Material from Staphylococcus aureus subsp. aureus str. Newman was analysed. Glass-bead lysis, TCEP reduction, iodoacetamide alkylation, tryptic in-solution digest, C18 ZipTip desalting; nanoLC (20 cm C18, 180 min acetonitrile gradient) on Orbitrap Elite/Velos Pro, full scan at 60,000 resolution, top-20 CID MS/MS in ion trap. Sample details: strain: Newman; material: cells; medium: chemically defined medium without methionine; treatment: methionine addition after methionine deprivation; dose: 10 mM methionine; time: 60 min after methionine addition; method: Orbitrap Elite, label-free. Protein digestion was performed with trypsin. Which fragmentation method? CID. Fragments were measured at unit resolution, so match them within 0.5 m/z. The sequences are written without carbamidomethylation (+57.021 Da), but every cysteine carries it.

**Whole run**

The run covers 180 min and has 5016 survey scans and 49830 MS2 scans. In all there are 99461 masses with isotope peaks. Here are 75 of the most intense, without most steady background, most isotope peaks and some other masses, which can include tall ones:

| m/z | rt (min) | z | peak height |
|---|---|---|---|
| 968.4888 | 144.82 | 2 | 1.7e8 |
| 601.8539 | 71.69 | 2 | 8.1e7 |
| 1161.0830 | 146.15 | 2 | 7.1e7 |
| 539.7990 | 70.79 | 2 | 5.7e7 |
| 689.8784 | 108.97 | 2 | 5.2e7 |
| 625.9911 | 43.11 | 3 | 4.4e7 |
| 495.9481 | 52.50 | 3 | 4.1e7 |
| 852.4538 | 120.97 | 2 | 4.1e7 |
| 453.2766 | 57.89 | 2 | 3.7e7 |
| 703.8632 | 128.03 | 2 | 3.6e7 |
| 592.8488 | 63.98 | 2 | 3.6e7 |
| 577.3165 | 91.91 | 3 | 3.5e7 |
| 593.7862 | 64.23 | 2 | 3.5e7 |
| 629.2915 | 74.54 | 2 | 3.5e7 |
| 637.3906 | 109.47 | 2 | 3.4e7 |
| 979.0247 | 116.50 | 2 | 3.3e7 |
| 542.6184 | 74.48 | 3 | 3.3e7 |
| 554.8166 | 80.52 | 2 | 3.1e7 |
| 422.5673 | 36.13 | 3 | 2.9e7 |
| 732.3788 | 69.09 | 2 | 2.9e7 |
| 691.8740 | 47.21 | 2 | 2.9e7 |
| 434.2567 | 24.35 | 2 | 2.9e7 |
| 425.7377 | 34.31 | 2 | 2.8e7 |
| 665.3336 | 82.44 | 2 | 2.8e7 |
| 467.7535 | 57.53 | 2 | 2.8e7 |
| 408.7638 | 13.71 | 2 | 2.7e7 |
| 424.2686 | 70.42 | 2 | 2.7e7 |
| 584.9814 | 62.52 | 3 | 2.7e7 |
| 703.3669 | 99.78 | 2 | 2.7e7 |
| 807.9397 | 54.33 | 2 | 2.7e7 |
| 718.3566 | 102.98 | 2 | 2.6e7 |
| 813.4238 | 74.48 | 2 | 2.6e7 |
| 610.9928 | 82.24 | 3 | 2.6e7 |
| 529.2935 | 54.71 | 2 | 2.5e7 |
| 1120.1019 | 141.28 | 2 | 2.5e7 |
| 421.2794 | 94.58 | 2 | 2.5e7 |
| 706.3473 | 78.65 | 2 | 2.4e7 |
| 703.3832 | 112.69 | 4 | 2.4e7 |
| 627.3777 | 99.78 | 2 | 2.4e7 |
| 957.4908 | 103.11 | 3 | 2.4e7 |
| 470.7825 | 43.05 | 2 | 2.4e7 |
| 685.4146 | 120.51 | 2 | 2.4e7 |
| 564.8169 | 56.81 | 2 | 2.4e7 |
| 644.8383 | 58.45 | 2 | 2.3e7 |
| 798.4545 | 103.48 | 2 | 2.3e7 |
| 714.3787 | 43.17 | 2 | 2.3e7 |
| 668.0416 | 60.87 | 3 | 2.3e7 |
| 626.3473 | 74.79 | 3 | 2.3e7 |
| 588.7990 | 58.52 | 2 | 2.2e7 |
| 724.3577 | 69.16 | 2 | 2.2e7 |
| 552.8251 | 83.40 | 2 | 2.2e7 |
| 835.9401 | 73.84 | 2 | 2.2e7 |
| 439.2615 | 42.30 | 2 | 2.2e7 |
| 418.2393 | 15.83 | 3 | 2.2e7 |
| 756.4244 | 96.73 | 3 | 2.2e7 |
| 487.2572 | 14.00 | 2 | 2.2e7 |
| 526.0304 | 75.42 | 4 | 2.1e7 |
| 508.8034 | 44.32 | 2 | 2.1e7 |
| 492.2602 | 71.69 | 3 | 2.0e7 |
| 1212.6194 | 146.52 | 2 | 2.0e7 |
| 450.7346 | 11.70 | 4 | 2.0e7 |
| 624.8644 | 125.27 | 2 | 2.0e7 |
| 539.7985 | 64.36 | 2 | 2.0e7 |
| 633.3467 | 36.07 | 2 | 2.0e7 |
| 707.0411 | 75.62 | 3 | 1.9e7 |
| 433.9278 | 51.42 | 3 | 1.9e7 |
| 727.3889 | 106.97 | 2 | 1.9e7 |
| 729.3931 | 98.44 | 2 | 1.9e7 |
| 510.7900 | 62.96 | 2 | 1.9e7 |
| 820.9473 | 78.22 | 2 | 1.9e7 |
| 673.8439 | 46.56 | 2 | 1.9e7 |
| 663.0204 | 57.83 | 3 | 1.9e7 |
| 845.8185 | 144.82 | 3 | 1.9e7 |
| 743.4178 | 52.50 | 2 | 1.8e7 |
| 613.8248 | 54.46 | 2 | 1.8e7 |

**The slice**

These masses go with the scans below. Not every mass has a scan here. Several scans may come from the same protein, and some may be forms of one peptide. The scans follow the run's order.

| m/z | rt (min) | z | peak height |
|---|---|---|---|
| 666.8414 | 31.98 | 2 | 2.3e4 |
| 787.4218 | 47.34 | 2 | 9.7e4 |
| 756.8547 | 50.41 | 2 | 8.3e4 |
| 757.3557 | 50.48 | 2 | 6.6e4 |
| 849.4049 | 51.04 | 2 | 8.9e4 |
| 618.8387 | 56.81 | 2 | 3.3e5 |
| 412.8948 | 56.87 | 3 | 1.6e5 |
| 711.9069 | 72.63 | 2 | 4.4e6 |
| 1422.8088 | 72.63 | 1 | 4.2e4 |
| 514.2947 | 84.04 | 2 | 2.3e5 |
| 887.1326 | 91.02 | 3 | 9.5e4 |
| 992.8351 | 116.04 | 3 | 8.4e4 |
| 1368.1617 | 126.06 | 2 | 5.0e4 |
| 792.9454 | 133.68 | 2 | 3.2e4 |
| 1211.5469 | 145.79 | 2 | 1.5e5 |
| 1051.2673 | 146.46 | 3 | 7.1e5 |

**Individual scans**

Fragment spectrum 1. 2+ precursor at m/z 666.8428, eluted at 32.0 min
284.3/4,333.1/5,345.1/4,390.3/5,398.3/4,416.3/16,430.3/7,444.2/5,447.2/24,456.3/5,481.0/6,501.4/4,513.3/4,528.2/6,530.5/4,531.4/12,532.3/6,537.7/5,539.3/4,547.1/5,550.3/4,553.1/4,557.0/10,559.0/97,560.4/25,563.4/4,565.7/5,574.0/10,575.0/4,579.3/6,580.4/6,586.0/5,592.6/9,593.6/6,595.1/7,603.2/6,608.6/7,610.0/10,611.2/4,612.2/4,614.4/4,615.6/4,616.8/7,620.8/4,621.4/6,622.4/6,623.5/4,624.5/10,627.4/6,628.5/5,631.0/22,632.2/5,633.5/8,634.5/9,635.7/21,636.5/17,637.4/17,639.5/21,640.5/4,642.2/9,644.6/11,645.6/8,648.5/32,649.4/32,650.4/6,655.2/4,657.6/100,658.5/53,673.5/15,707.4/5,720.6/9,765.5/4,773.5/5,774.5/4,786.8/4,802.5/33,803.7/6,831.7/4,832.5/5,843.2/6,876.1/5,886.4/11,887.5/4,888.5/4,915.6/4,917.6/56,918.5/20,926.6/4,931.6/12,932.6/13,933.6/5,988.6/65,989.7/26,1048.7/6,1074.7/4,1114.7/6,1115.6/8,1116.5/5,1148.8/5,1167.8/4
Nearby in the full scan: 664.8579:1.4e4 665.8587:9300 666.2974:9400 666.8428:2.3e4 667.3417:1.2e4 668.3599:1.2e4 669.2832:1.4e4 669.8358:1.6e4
What each peak is:
398.3  b4-H2O
416.3  b4
430.3  y4-NH3
447.2  y4
513.3  b5-H2O
531.4  b5
559.0  y10(2+)
560.4  y5
657.6  p-H2O(2+)
673.5  y6
773.5  b7
802.5  y7
803.7  y7 M+1
886.4  b8
887.5  b8 M+1
917.6  y8
918.5  y8 M+1
988.6  y9
989.7  y9 M+1
Peptide: SEKADELINSAR
Estimated probability: 0.99
Could also be: -
From: Uncharacterized protein (NWMN_2269, A0A0H3KA77)

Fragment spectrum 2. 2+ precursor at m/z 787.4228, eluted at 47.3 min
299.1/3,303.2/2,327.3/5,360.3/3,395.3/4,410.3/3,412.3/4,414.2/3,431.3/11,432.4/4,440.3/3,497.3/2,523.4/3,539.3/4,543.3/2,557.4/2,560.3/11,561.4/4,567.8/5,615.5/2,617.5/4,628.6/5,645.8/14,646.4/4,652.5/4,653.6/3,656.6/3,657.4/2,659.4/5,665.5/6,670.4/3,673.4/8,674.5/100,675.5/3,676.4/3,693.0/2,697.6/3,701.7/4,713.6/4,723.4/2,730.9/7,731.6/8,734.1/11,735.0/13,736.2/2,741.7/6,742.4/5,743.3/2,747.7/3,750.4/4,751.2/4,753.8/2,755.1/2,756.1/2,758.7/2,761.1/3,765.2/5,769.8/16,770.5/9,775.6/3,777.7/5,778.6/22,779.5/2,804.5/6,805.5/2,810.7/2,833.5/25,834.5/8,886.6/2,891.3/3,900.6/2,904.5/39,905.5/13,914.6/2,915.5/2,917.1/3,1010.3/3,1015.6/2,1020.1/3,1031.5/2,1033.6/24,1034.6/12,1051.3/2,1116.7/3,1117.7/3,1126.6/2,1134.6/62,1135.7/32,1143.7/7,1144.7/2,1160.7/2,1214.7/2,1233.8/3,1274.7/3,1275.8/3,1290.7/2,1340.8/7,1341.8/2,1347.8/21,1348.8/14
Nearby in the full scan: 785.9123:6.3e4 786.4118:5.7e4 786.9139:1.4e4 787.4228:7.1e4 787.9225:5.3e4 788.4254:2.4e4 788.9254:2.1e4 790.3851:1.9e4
What each peak is:
303.2  y2
360.3  y3
412.3  a5
414.2  y4-NH3
431.3  y4
440.3  b5
523.4  b6-H2O
543.3  y5-NH3
560.3  y5
561.4  y5 M+1
645.8  y12(2+)
652.5  b7-H2O
670.4  b7
673.4  y6
674.5  y13(2+)
723.4  b8-H2O
778.6  p-H2O(2+)
833.5  y7
834.5  y7 M+1
886.6  y8-H2O
904.5  y8
905.5  y8 M+1
1015.6  y9-H2O
1033.6  y9
1034.6  y9 M+1
1134.6  y10
1135.7  y10 M+1
1143.7  b11
1144.7  b11 M+1
1214.7  b12
1290.7  y12
1347.8  y13
1348.8  y13 M+1
Peptide: IIGGVTEACIEAGKR
Estimated probability: 0.99
Could also be: -
From: Capsular polysaccharide biosynthesis protein CapO (capO, A0A0H3K6C8)

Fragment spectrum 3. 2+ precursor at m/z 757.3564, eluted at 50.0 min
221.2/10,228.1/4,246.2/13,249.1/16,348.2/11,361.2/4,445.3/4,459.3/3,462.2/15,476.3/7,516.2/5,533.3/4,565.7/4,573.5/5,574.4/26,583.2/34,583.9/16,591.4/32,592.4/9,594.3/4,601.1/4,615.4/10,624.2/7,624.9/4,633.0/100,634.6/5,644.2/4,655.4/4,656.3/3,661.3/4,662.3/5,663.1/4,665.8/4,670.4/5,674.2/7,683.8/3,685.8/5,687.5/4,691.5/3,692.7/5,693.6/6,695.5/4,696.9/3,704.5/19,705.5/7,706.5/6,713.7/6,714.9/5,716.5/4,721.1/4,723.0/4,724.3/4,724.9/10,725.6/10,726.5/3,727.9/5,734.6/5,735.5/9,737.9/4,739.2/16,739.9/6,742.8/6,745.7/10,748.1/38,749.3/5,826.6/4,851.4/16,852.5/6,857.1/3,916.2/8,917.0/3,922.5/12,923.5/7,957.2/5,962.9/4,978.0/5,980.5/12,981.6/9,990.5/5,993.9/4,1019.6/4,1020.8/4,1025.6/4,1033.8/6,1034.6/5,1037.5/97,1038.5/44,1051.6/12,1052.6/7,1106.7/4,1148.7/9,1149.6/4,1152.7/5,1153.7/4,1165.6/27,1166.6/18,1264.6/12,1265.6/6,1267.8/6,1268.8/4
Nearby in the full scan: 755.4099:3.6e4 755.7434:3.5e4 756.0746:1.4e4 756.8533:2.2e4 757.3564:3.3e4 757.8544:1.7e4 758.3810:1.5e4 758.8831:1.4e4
What each peak is:
221.2  a2
246.2  y2
249.1  b2
348.2  b3
361.2  y3
445.3  y4-NH3
459.3  b4-NH3
462.2  y4
476.3  b4
516.2  b5-NH3
533.3  b5
574.4  y10-H2O(2+) or y5-NH3
583.2  y10(2+)
591.4  y5
592.4  y5 M+1
633.0  y11(2+)
662.3  b6
704.5  y6
705.5  y6 M+1
748.1  p-H2O(2+)
851.4  y7
852.5  y7 M+1
922.5  b8
923.5  b8 M+1
980.5  y8
981.6  y8 M+1
1037.5  y9
1038.5  y9 M+1
1051.6  b9
1052.6  b9 M+1
1148.7  y10-NH3
1149.6  y10-NH3 M+1
1152.7  b10
1153.7  b10 M+1
1165.6  y10
1166.6  y10 M+1
1264.6  y11
1265.6  y11 M+1
Peptide: TFVQGEM[Oxidation]IETDAR via the M+1 peak
Estimated probability: 0.99
Could also be: -
From: Capsular polysaccharide biosynthesis protein CapO (capO, A0A0H3K6C8)

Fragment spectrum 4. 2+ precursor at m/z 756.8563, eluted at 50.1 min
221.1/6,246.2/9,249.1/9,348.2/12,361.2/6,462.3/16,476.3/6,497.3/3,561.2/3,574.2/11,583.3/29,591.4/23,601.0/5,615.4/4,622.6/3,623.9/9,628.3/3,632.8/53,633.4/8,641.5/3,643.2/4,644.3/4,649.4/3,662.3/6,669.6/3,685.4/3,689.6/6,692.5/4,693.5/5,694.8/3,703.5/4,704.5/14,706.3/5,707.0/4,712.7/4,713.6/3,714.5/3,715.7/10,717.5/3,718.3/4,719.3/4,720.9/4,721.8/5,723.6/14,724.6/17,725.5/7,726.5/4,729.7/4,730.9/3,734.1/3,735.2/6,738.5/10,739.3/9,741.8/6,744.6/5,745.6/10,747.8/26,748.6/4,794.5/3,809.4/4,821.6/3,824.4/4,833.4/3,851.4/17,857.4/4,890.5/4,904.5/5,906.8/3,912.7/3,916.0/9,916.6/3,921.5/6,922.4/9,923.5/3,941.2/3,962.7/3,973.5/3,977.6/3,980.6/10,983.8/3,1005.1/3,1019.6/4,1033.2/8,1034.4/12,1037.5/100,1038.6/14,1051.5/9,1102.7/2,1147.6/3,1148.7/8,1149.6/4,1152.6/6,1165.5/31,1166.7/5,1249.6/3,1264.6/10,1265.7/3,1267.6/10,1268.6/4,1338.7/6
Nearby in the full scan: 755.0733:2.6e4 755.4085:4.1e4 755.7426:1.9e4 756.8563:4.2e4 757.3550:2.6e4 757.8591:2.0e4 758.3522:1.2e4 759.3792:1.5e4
What each peak is:
246.2  y2
249.1  b2
348.2  b3
361.2  y3
462.3  y4
476.3  b4
574.2  y5-NH3 or y10-H2O(2+)
583.3  y10(2+)
591.4  y5
623.9  y11-H2O(2+)
632.8  y11(2+)
644.3  b6-H2O
662.3  b6
704.5  y6
747.8  p-H2O(2+)
809.4  b7
833.4  y7-H2O
851.4  y7
904.5  b8-H2O
922.4  b8
923.5  b8 M+1
980.6  y8
1019.6  y9-H2O
1034.4  b9-NH3
1037.5  y9
1038.6  y9 M+1
1051.5  b9
1147.6  y10-H2O
1152.6  b10
1165.5  y10
1166.7  y10 M+1
1249.6  b11-H2O
1264.6  y11
1265.7  y11 M+1
1267.6  b11
1268.6  b11 M+1
1338.7  b12
Peptide: TFVQGEM[Oxidation]IETDAR
Estimated probability: 0.99
Could also be: -
From: Capsular polysaccharide biosynthesis protein CapO (capO, A0A0H3K6C8)

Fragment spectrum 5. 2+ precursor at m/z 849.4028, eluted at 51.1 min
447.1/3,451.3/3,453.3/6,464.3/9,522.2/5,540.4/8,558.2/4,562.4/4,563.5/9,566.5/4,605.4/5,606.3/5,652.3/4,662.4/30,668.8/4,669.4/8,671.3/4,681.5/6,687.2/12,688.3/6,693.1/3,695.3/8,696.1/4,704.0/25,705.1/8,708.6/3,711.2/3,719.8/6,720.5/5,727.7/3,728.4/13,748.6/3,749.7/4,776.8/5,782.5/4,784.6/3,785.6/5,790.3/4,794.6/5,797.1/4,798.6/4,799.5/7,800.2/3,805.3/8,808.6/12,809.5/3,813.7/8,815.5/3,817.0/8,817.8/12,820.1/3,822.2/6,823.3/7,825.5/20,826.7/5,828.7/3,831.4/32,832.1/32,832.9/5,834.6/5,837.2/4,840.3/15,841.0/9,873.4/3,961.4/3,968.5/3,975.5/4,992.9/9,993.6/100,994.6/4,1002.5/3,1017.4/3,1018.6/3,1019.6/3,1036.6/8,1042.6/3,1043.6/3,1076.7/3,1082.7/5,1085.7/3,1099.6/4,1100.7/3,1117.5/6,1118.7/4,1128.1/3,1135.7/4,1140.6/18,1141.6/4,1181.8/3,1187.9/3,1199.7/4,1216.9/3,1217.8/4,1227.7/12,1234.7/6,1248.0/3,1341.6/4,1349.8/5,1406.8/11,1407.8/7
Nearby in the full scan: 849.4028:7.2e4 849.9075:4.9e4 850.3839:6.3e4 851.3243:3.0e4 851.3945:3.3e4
What each peak is:
453.3  b4-H2O
464.3  y4
540.4  b5-H2O
558.2  b5
563.5  y5
662.4  y6
687.2  b6-H2O
728.4  y13(2+)
808.6  y7-NH3
809.5  y7-NH3 M+1
825.5  y7
840.3  p-H2O(2+)
873.4  b8
993.6  y9
994.6  y9 M+1
1036.6  b9
1117.5  b10-H2O
1135.7  b10
1140.6  y10
1141.6  y10 M+1
1227.7  y11
1234.7  b11
1349.8  b12
Peptide: EINNSM[Oxidation]PAYVVDTTK
Estimated probability: 0.99
Could also be: -
From: Capsular polysaccharide biosynthesis protein CapO (capO, A0A0H3K6C8)

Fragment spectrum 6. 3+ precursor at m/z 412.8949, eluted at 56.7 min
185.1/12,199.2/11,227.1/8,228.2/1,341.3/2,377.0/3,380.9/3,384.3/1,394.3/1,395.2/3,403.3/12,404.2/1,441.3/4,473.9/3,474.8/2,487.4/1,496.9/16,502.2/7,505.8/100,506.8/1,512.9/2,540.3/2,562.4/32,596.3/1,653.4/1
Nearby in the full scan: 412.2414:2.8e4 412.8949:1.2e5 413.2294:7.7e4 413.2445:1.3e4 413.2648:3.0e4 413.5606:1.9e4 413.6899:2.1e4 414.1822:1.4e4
What each peak is:
199.2  a2
227.1  b2
377.0  y6(2+)
403.3  y3
404.2  y3 M+1
441.3  y7(2+)
496.9  y8-H2O(2+)
505.8  y8(2+)
562.4  y9(2+)
Peptide: ILEELVHNNR
Estimated probability: 0.99
Could also be: -
From: Capsular polysaccharide biosynthesis protein CapO (capO, A0A0H3K6C8)

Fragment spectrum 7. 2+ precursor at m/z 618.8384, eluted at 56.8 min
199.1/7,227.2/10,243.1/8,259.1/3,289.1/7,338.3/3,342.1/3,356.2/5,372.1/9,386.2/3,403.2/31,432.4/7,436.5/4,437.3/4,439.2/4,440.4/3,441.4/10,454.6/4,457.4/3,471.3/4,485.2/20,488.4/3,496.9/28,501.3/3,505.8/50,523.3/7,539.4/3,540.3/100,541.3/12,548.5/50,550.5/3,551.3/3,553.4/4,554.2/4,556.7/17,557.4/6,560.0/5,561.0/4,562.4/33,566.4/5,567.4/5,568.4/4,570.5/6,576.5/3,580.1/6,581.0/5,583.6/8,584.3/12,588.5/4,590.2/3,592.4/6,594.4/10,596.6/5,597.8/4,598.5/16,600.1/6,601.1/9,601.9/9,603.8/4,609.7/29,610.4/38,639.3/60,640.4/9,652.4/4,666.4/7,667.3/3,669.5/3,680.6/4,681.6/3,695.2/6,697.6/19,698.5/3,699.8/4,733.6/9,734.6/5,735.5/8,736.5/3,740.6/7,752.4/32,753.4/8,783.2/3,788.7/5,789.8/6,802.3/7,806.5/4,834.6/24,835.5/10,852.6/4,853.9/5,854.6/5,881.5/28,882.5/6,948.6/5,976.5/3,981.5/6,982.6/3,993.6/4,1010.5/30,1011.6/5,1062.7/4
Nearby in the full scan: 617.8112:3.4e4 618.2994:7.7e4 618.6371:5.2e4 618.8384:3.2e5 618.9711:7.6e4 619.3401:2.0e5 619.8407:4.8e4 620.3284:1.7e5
Same neutral mass as scan 6, in a different charge state and at about the same time. Recurring here: that scan's b2, y3, y7(2+), y8(2+) and y9(2+).
What each peak is:
199.1  a2
227.2  b2
289.1  y2
338.3  b3-H2O
356.2  b3
386.2  y3-NH3
403.2  y3
441.4  y7(2+)
457.4  a4
485.2  b4
496.9  y8-H2O(2+)
505.8  y8(2+)
540.3  y4
541.3  y4 M+1
562.4  y9(2+)
598.5  b5
609.7  p-H2O(2+)
639.3  y5
640.4  y5 M+1
697.6  b6
698.5  b6 M+1
752.4  y6
753.4  y6 M+1
834.6  b7
835.5  b7 M+1
881.5  y7
882.5  y7 M+1
948.6  b8
1010.5  y8
1011.6  y8 M+1
Peptide: ILEELVHNNR
Estimated probability: 0.99
Could also be: -
From: Capsular polysaccharide biosynthesis protein CapO (capO, A0A0H3K6C8)

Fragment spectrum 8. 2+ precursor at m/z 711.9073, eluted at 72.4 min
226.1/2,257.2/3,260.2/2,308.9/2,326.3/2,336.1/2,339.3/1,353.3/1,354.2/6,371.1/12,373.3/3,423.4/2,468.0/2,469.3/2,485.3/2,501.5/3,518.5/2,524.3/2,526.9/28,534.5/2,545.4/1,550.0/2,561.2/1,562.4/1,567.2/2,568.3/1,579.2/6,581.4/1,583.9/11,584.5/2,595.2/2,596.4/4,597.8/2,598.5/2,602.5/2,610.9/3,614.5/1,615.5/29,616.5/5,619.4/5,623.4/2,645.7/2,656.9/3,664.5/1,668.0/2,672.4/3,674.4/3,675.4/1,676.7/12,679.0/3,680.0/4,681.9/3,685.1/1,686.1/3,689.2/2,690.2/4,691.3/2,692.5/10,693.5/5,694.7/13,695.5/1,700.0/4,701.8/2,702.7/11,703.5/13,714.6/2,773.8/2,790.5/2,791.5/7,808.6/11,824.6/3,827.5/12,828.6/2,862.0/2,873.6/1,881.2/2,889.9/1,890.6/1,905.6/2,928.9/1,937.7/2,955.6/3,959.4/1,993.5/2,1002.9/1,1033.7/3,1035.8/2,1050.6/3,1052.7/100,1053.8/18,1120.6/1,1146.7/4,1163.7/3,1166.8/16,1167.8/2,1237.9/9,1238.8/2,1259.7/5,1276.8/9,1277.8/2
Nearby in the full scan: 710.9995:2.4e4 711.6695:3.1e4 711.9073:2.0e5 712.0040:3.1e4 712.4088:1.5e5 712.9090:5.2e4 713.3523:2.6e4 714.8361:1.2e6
What each peak is:
257.2  b3
260.2  y2
354.2  b4-NH3
371.1  b4
373.3  y3
501.5  y4
526.9  y9(2+)
579.2  b6-NH3
583.9  y10(2+)
596.4  b6
598.5  y5-NH3
615.5  y5
616.5  y5 M+1
619.4  y11(2+)
692.5  b7-NH3
693.5  b7-NH3 M+1
702.7  p-H2O(2+)
714.6  y6
791.5  b8-NH3
808.6  b8
827.5  y7
828.6  y7 M+1
955.6  y8
1033.7  b10-NH3
1050.6  b10
1052.7  y9
1053.8  y9 M+1
1146.7  b11-NH3
1163.7  b11
1166.8  y10
1167.8  y10 M+1
1237.9  y11
1238.8  y11 M+1
1259.7  b12-NH3
1276.8  b12
1277.8  b12 M+1
Peptide: GQANPQLVNQLLK
Estimated probability: 0.99
Could also be: -
From: Aspartyl/glutamyl-tRNA(Asn/Gln) amidotransferase subunit B (gatB, A6QIC7)

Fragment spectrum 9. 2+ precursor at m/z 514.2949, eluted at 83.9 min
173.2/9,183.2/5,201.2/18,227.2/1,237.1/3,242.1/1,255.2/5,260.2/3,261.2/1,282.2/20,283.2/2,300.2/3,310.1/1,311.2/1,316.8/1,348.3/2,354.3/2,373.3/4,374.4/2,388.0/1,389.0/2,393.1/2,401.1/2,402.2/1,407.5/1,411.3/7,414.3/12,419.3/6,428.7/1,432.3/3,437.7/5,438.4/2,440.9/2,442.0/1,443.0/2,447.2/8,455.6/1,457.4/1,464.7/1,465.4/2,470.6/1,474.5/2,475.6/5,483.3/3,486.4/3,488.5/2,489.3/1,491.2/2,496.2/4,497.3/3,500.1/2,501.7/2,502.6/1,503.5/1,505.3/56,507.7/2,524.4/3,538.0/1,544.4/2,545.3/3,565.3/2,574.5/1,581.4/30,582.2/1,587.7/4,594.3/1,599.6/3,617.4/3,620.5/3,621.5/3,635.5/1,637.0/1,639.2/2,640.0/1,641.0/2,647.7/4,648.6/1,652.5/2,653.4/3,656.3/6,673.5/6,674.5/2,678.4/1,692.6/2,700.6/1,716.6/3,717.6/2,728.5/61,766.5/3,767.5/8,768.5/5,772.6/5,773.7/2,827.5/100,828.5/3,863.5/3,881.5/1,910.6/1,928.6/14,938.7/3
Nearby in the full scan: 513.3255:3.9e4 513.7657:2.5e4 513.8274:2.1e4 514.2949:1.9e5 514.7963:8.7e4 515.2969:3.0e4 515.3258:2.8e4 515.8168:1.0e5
What each peak is:
173.2  a2
183.2  b2-H2O
201.2  b2
282.2  b3-H2O or y5-H2O(2+)
300.2  b3
411.3  y3
414.3  y7(2+)
419.3  a4
447.2  b4
486.4  b5-H2O
505.3  p-H2O(2+)
524.4  y4
581.4  y5
617.4  b6
728.5  y6
827.5  y7
828.5  y7 M+1
863.5  b8-H2O
928.6  y8
Peptide: VTVFGLTYK
Estimated probability: 0.99
Could also be: -
From: Capsular polysaccharide biosynthesis protein CapO (capO, A0A0H3K6C8)

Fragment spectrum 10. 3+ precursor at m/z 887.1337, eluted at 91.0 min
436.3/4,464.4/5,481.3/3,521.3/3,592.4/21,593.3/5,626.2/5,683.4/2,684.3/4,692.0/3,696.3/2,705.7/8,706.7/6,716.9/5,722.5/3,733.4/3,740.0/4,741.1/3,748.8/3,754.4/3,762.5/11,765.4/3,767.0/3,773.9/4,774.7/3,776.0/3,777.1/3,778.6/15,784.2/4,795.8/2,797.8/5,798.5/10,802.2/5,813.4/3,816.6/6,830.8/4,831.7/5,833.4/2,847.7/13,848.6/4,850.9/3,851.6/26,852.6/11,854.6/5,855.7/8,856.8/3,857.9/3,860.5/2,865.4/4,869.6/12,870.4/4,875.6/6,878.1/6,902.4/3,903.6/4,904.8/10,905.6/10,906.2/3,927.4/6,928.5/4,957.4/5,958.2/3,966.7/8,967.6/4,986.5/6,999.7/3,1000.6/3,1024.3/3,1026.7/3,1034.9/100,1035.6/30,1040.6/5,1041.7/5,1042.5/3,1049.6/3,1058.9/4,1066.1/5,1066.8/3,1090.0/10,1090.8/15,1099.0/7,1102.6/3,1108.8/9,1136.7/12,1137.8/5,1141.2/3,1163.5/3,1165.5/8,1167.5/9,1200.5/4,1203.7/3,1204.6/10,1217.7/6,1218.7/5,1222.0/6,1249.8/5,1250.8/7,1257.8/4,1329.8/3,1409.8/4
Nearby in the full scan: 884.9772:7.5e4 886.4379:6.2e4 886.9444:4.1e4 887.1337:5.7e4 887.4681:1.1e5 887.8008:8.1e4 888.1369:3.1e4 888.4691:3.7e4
What each peak is:
464.4  b4
592.4  b5
593.3  b5 M+1
762.5  b15(2+)
778.6  y22(3+)
847.7  b17(2+)
851.6  y7
852.6  y7 M+1
904.8  b18(2+)
966.7  y8
967.6  y8 M+1
999.7  b10
1034.9  y20(2+)
1090.0  y21-H2O(2+) or y21-NH3(2+)
1108.8  b21(2+)
1136.7  y10
1137.8  y10 M+1
1165.5  b22(2+)
1167.5  y22(2+)
1249.8  y11
1250.8  b13
1409.8  y12
Peptide: VNIHQPGPGVGGHCLAVDPYFIIAK
Estimated probability: 0.99
Could also be: -
From: Capsular polysaccharide biosynthesis protein CapO (capO, A0A0H3K6C8)

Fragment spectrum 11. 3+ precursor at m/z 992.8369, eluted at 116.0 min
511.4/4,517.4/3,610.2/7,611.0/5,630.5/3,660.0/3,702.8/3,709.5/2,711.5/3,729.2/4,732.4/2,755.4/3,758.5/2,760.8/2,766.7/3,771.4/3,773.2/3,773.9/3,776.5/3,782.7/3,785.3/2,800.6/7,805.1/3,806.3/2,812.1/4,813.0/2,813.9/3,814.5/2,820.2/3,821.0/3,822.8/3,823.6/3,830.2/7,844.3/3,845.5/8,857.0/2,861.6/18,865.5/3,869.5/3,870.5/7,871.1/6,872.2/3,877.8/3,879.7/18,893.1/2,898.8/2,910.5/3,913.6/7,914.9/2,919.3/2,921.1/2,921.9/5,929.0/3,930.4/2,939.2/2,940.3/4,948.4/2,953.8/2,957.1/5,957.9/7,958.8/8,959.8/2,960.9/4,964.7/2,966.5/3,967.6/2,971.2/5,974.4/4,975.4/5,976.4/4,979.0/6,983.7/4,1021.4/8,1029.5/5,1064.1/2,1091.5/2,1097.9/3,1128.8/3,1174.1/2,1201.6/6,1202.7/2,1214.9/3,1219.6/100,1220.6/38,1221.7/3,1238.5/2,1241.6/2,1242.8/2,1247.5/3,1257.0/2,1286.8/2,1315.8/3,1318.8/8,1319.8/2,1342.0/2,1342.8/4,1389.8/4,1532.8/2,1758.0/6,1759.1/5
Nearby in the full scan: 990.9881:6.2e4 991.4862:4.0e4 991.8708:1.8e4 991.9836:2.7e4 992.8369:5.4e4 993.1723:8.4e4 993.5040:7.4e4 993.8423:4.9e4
What each peak is:
630.5  b6
879.7  b17(2+)
913.6  b9
1021.4  y8
1201.6  y10-H2O
1202.7  y10-H2O M+1
1219.6  y10
1220.6  y10 M+1
1389.8  y12
1758.0  b17
1759.1  b17 M+1
Peptide: LKVSTTPDASDVFIIAVPTPNNDDQYR
Estimated probability: 0.90
Could also be: -
From: Capsular polysaccharide biosynthesis protein CapO (capO, A0A0H3K6C8)

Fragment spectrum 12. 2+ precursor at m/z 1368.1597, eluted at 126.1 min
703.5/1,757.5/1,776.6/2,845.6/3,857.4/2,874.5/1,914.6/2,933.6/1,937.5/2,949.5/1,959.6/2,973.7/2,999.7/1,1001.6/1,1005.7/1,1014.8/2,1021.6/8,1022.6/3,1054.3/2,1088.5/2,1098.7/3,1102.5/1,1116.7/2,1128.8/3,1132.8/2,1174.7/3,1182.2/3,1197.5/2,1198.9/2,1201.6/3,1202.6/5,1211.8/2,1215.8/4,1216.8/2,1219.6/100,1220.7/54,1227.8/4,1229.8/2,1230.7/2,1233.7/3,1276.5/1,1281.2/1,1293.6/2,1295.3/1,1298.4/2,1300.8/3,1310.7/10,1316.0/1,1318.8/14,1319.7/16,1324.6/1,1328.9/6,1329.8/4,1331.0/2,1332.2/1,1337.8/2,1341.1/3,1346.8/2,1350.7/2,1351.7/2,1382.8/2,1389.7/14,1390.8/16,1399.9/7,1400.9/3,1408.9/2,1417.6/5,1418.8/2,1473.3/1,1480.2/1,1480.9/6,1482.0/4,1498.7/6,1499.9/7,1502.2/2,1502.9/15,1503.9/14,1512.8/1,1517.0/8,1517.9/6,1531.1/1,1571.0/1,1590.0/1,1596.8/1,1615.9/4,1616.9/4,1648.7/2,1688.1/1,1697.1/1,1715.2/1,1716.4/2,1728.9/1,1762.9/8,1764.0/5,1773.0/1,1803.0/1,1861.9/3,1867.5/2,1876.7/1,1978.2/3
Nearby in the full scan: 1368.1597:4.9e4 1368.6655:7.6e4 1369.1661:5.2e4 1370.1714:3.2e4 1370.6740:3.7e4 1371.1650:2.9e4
Compared with scan 11, this peptide measures about 241.18 Da lighter. Shared peaks include that scan's y8, y10 and y12. Moved by the same mass: scan 11's b17 to 1517.0 (b15 here).
What each peak is:
1021.6  y8
1022.6  y8 M+1
1201.6  y10-H2O
1202.6  y10-NH3
1219.6  y10
1220.7  y10 M+1
1233.7  b12
1300.8  y11-H2O
1318.8  y11
1328.9  b13-H2O
1329.8  b13-H2O M+1
1389.7  y12
1399.9  b14-H2O
1400.9  b14-H2O M+1
1417.6  b14
1418.8  b14 M+1
1498.7  b15-H2O
1502.9  y13
1503.9  y13 M+1
1517.0  b15
1517.9  b15 M+1
1615.9  y14
1616.9  y14 M+1
1762.9  y15
1764.0  y15 M+1
1861.9  y16
Peptide: VSTTPDASDVFIIAVPTPNNDDQYR
Estimated probability: 0.90
Could also be: -
From: Capsular polysaccharide biosynthesis protein CapO (capO, A0A0H3K6C8)

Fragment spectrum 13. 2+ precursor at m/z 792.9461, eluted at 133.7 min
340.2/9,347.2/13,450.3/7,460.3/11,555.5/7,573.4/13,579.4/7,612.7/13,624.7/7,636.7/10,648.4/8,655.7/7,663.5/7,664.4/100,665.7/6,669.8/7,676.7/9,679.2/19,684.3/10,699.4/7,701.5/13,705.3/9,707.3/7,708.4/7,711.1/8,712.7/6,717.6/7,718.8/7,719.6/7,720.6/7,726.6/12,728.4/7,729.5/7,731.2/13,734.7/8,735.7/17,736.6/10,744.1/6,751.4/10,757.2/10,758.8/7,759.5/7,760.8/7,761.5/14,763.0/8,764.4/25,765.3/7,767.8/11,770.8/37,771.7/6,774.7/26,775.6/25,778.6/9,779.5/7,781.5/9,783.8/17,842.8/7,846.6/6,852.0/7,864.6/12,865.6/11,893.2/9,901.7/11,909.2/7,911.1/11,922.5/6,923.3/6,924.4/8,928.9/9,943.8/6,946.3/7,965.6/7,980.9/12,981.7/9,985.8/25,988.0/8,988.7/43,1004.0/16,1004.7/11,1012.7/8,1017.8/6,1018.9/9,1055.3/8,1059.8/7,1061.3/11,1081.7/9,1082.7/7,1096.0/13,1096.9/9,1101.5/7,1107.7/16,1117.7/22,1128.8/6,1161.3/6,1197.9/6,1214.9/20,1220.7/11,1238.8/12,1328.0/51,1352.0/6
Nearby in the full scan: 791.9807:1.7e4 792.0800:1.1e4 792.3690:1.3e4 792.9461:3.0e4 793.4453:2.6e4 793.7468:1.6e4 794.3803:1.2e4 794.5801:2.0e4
What each peak is:
347.2  y3
450.3  b4-H2O
460.3  y4
555.5  y5-H2O
573.4  y5
579.4  b5-H2O
664.4  y12(2+)
684.3  b6
701.5  y6
783.8  p-H2O(2+)
901.7  y8
988.7  y9
1012.7  b9
1107.7  b10-H2O
1117.7  y10
1220.7  b11-H2O
1238.8  b11
1328.0  y12
1352.0  b12
Peptide: EQPLESISQLILSK
Estimated probability: 0.99
Could also be: -
From: Uncharacterized protein (NWMN_2269, A0A0H3KA77)

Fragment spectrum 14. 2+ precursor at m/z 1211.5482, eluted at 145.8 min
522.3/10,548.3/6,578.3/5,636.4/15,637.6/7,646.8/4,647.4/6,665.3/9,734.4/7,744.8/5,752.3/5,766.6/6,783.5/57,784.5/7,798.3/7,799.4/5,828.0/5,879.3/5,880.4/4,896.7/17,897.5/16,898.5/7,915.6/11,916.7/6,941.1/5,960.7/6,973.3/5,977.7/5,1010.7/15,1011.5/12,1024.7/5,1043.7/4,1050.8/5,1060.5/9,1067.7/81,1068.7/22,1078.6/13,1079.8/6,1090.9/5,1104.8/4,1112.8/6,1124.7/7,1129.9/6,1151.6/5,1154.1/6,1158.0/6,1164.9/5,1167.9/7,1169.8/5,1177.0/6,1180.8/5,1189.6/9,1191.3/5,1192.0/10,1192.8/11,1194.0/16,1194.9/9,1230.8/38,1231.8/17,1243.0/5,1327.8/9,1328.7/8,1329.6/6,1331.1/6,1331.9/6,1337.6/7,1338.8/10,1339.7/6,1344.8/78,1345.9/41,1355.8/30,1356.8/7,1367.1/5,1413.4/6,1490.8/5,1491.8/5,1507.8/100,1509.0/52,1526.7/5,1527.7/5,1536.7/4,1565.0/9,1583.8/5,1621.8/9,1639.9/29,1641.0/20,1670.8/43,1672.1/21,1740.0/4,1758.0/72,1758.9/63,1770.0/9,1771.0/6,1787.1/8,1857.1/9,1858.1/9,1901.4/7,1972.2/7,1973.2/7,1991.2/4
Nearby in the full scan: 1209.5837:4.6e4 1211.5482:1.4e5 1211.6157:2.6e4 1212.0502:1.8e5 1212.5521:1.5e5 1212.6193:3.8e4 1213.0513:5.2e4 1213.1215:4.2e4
What each peak is:
522.3  y4
548.3  b5-H2O
636.4  y5
647.4  b6-H2O
665.3  b6
734.4  b7-H2O
766.6  y6-NH3
783.5  y6
784.5  y6 M+1
896.7  y7
915.6  b8
916.7  b8 M+1
1010.7  y8
1060.5  b9-H2O
1067.7  y9
1068.7  y9 M+1
1078.6  b9
1124.7  y18(2+)
1192.8  b10
1230.8  y10
1231.8  y10 M+1
1327.8  y11-NH3
1328.7  y11-NH3 M+1
1337.6  b11-H2O
1344.8  y11
1345.9  y11 M+1
1355.8  b11
1356.8  b11 M+1
1490.8  y12-NH3
1491.8  y12-NH3 M+1
1507.8  y12
1509.0  y12 M+1
1526.7  b13
1527.7  b13 M+1
1621.8  b14-H2O
1639.9  b14
1641.0  b14 M+1
1670.8  y13
1740.0  y14-H2O
1758.0  y14
1758.9  y14 M+1
1770.0  b15-NH3
1771.0  b15-NH3 M+1
1857.1  y15
1858.1  y15 M+1
Peptide: SSFEDVSYYNYGNIFNFIDK
Estimated probability: 0.99
Could also be: -
From: Capsular polysaccharide biosynthesis protein CapO (capO, A0A0H3K6C8)

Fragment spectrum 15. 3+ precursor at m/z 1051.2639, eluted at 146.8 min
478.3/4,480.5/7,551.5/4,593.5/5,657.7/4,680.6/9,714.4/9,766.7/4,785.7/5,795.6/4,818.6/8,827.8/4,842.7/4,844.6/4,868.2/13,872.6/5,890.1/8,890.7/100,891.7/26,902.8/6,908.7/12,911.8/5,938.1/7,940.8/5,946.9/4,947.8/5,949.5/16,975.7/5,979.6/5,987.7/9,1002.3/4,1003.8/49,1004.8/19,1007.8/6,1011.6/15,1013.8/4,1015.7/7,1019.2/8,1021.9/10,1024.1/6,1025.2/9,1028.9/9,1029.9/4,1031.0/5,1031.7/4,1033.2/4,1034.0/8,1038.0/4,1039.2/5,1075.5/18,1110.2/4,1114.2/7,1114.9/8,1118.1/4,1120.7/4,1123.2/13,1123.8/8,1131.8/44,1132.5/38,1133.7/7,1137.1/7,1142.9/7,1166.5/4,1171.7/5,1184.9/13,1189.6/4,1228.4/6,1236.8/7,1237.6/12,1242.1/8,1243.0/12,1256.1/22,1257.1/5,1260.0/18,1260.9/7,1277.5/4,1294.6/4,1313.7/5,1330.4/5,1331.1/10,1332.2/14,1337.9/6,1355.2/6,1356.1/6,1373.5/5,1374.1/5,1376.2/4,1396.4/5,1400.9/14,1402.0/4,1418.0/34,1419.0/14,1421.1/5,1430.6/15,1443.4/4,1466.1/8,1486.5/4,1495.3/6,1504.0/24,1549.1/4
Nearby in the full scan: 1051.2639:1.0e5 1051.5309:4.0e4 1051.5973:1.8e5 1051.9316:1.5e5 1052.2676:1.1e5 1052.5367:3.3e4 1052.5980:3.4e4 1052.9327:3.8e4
What each peak is:
593.5  y5
680.6  y6
795.6  b7
868.2  b16(2+)
890.7  y8
908.7  b8
911.8  b17(2+)
949.5  y18(2+)
1003.8  y9
1011.6  b19(2+)
1021.9  b9
1075.5  b20(2+)
1131.8  y10
1184.9  b10
1256.1  b11
1257.1  b11 M+1
1260.0  y11
1260.9  y11 M+1
1277.5  y24(2+)
1331.1  y12
1337.9  b25(2+)
1373.5  b26(2+)
1400.9  y13-NH3
1402.0  y13-NH3 M+1
1418.0  y13
1419.0  y13 M+1
1466.1  b13
Peptide: INDQKPVLLYAPIGLVSAQQLPLSDALFK
Estimated probability: 0.99
Could also be: -
From: Uncharacterized protein (NWMN_2269, A0A0H3KA77)

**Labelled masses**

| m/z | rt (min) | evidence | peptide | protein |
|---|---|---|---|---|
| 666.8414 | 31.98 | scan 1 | SEKADELINSAR | Uncharacterized protein (A0A0H3KA77) |
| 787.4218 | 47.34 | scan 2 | IIGGVTEACIEAGKR | capO |
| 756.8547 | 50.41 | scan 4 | TFVQGEM[Oxidation]IETDAR | capO |
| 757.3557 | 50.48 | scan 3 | TFVQGEM[Oxidation]IETDAR via the M+1 peak | capO |
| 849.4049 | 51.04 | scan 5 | EINNSM[Oxidation]PAYVVDTTK | capO |
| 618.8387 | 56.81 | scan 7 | ILEELVHNNR | capO |
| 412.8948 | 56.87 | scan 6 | ILEELVHNNR | capO |
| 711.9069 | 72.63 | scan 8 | GQANPQLVNQLLK | gatB |
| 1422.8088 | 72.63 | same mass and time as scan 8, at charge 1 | GQANPQLVNQLLK | gatB |
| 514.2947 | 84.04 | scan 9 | VTVFGLTYK | capO |
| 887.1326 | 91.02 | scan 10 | VNIHQPGPGVGGHCLAVDPYFIIAK | capO |
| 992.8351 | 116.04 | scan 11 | LKVSTTPDASDVFIIAVPTPNNDDQYR | capO |
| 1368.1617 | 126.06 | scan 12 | VSTTPDASDVFIIAVPTPNNDDQYR | capO |
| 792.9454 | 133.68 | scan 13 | EQPLESISQLILSK | Uncharacterized protein (A0A0H3KA77) |
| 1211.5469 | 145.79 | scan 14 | SSFEDVSYYNYGNIFNFIDK | capO |
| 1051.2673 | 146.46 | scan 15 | INDQKPVLLYAPIGLVSAQQLPLSDALFK | Uncharacterized protein (A0A0H3KA77) |

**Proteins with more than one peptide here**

- Scans 1, 13 and 15: 3 peptides of Uncharacterized protein (NWMN_2269, A0A0H3KA77). These scans cover residues 277-288, 400-428 and 539-552 of its 557 residues.
- Scans 2, 3, 4, 5, 6, 7, 9, 10, 11, 12 and 14: 9 peptides of Capsular polysaccharide biosynthesis protein CapO (capO, A0A0H3K6C8). These scans cover residues 64-90, 158-182, 186-198, 245-269, 282-296, 307-315 and 401-420 of its 420 residues.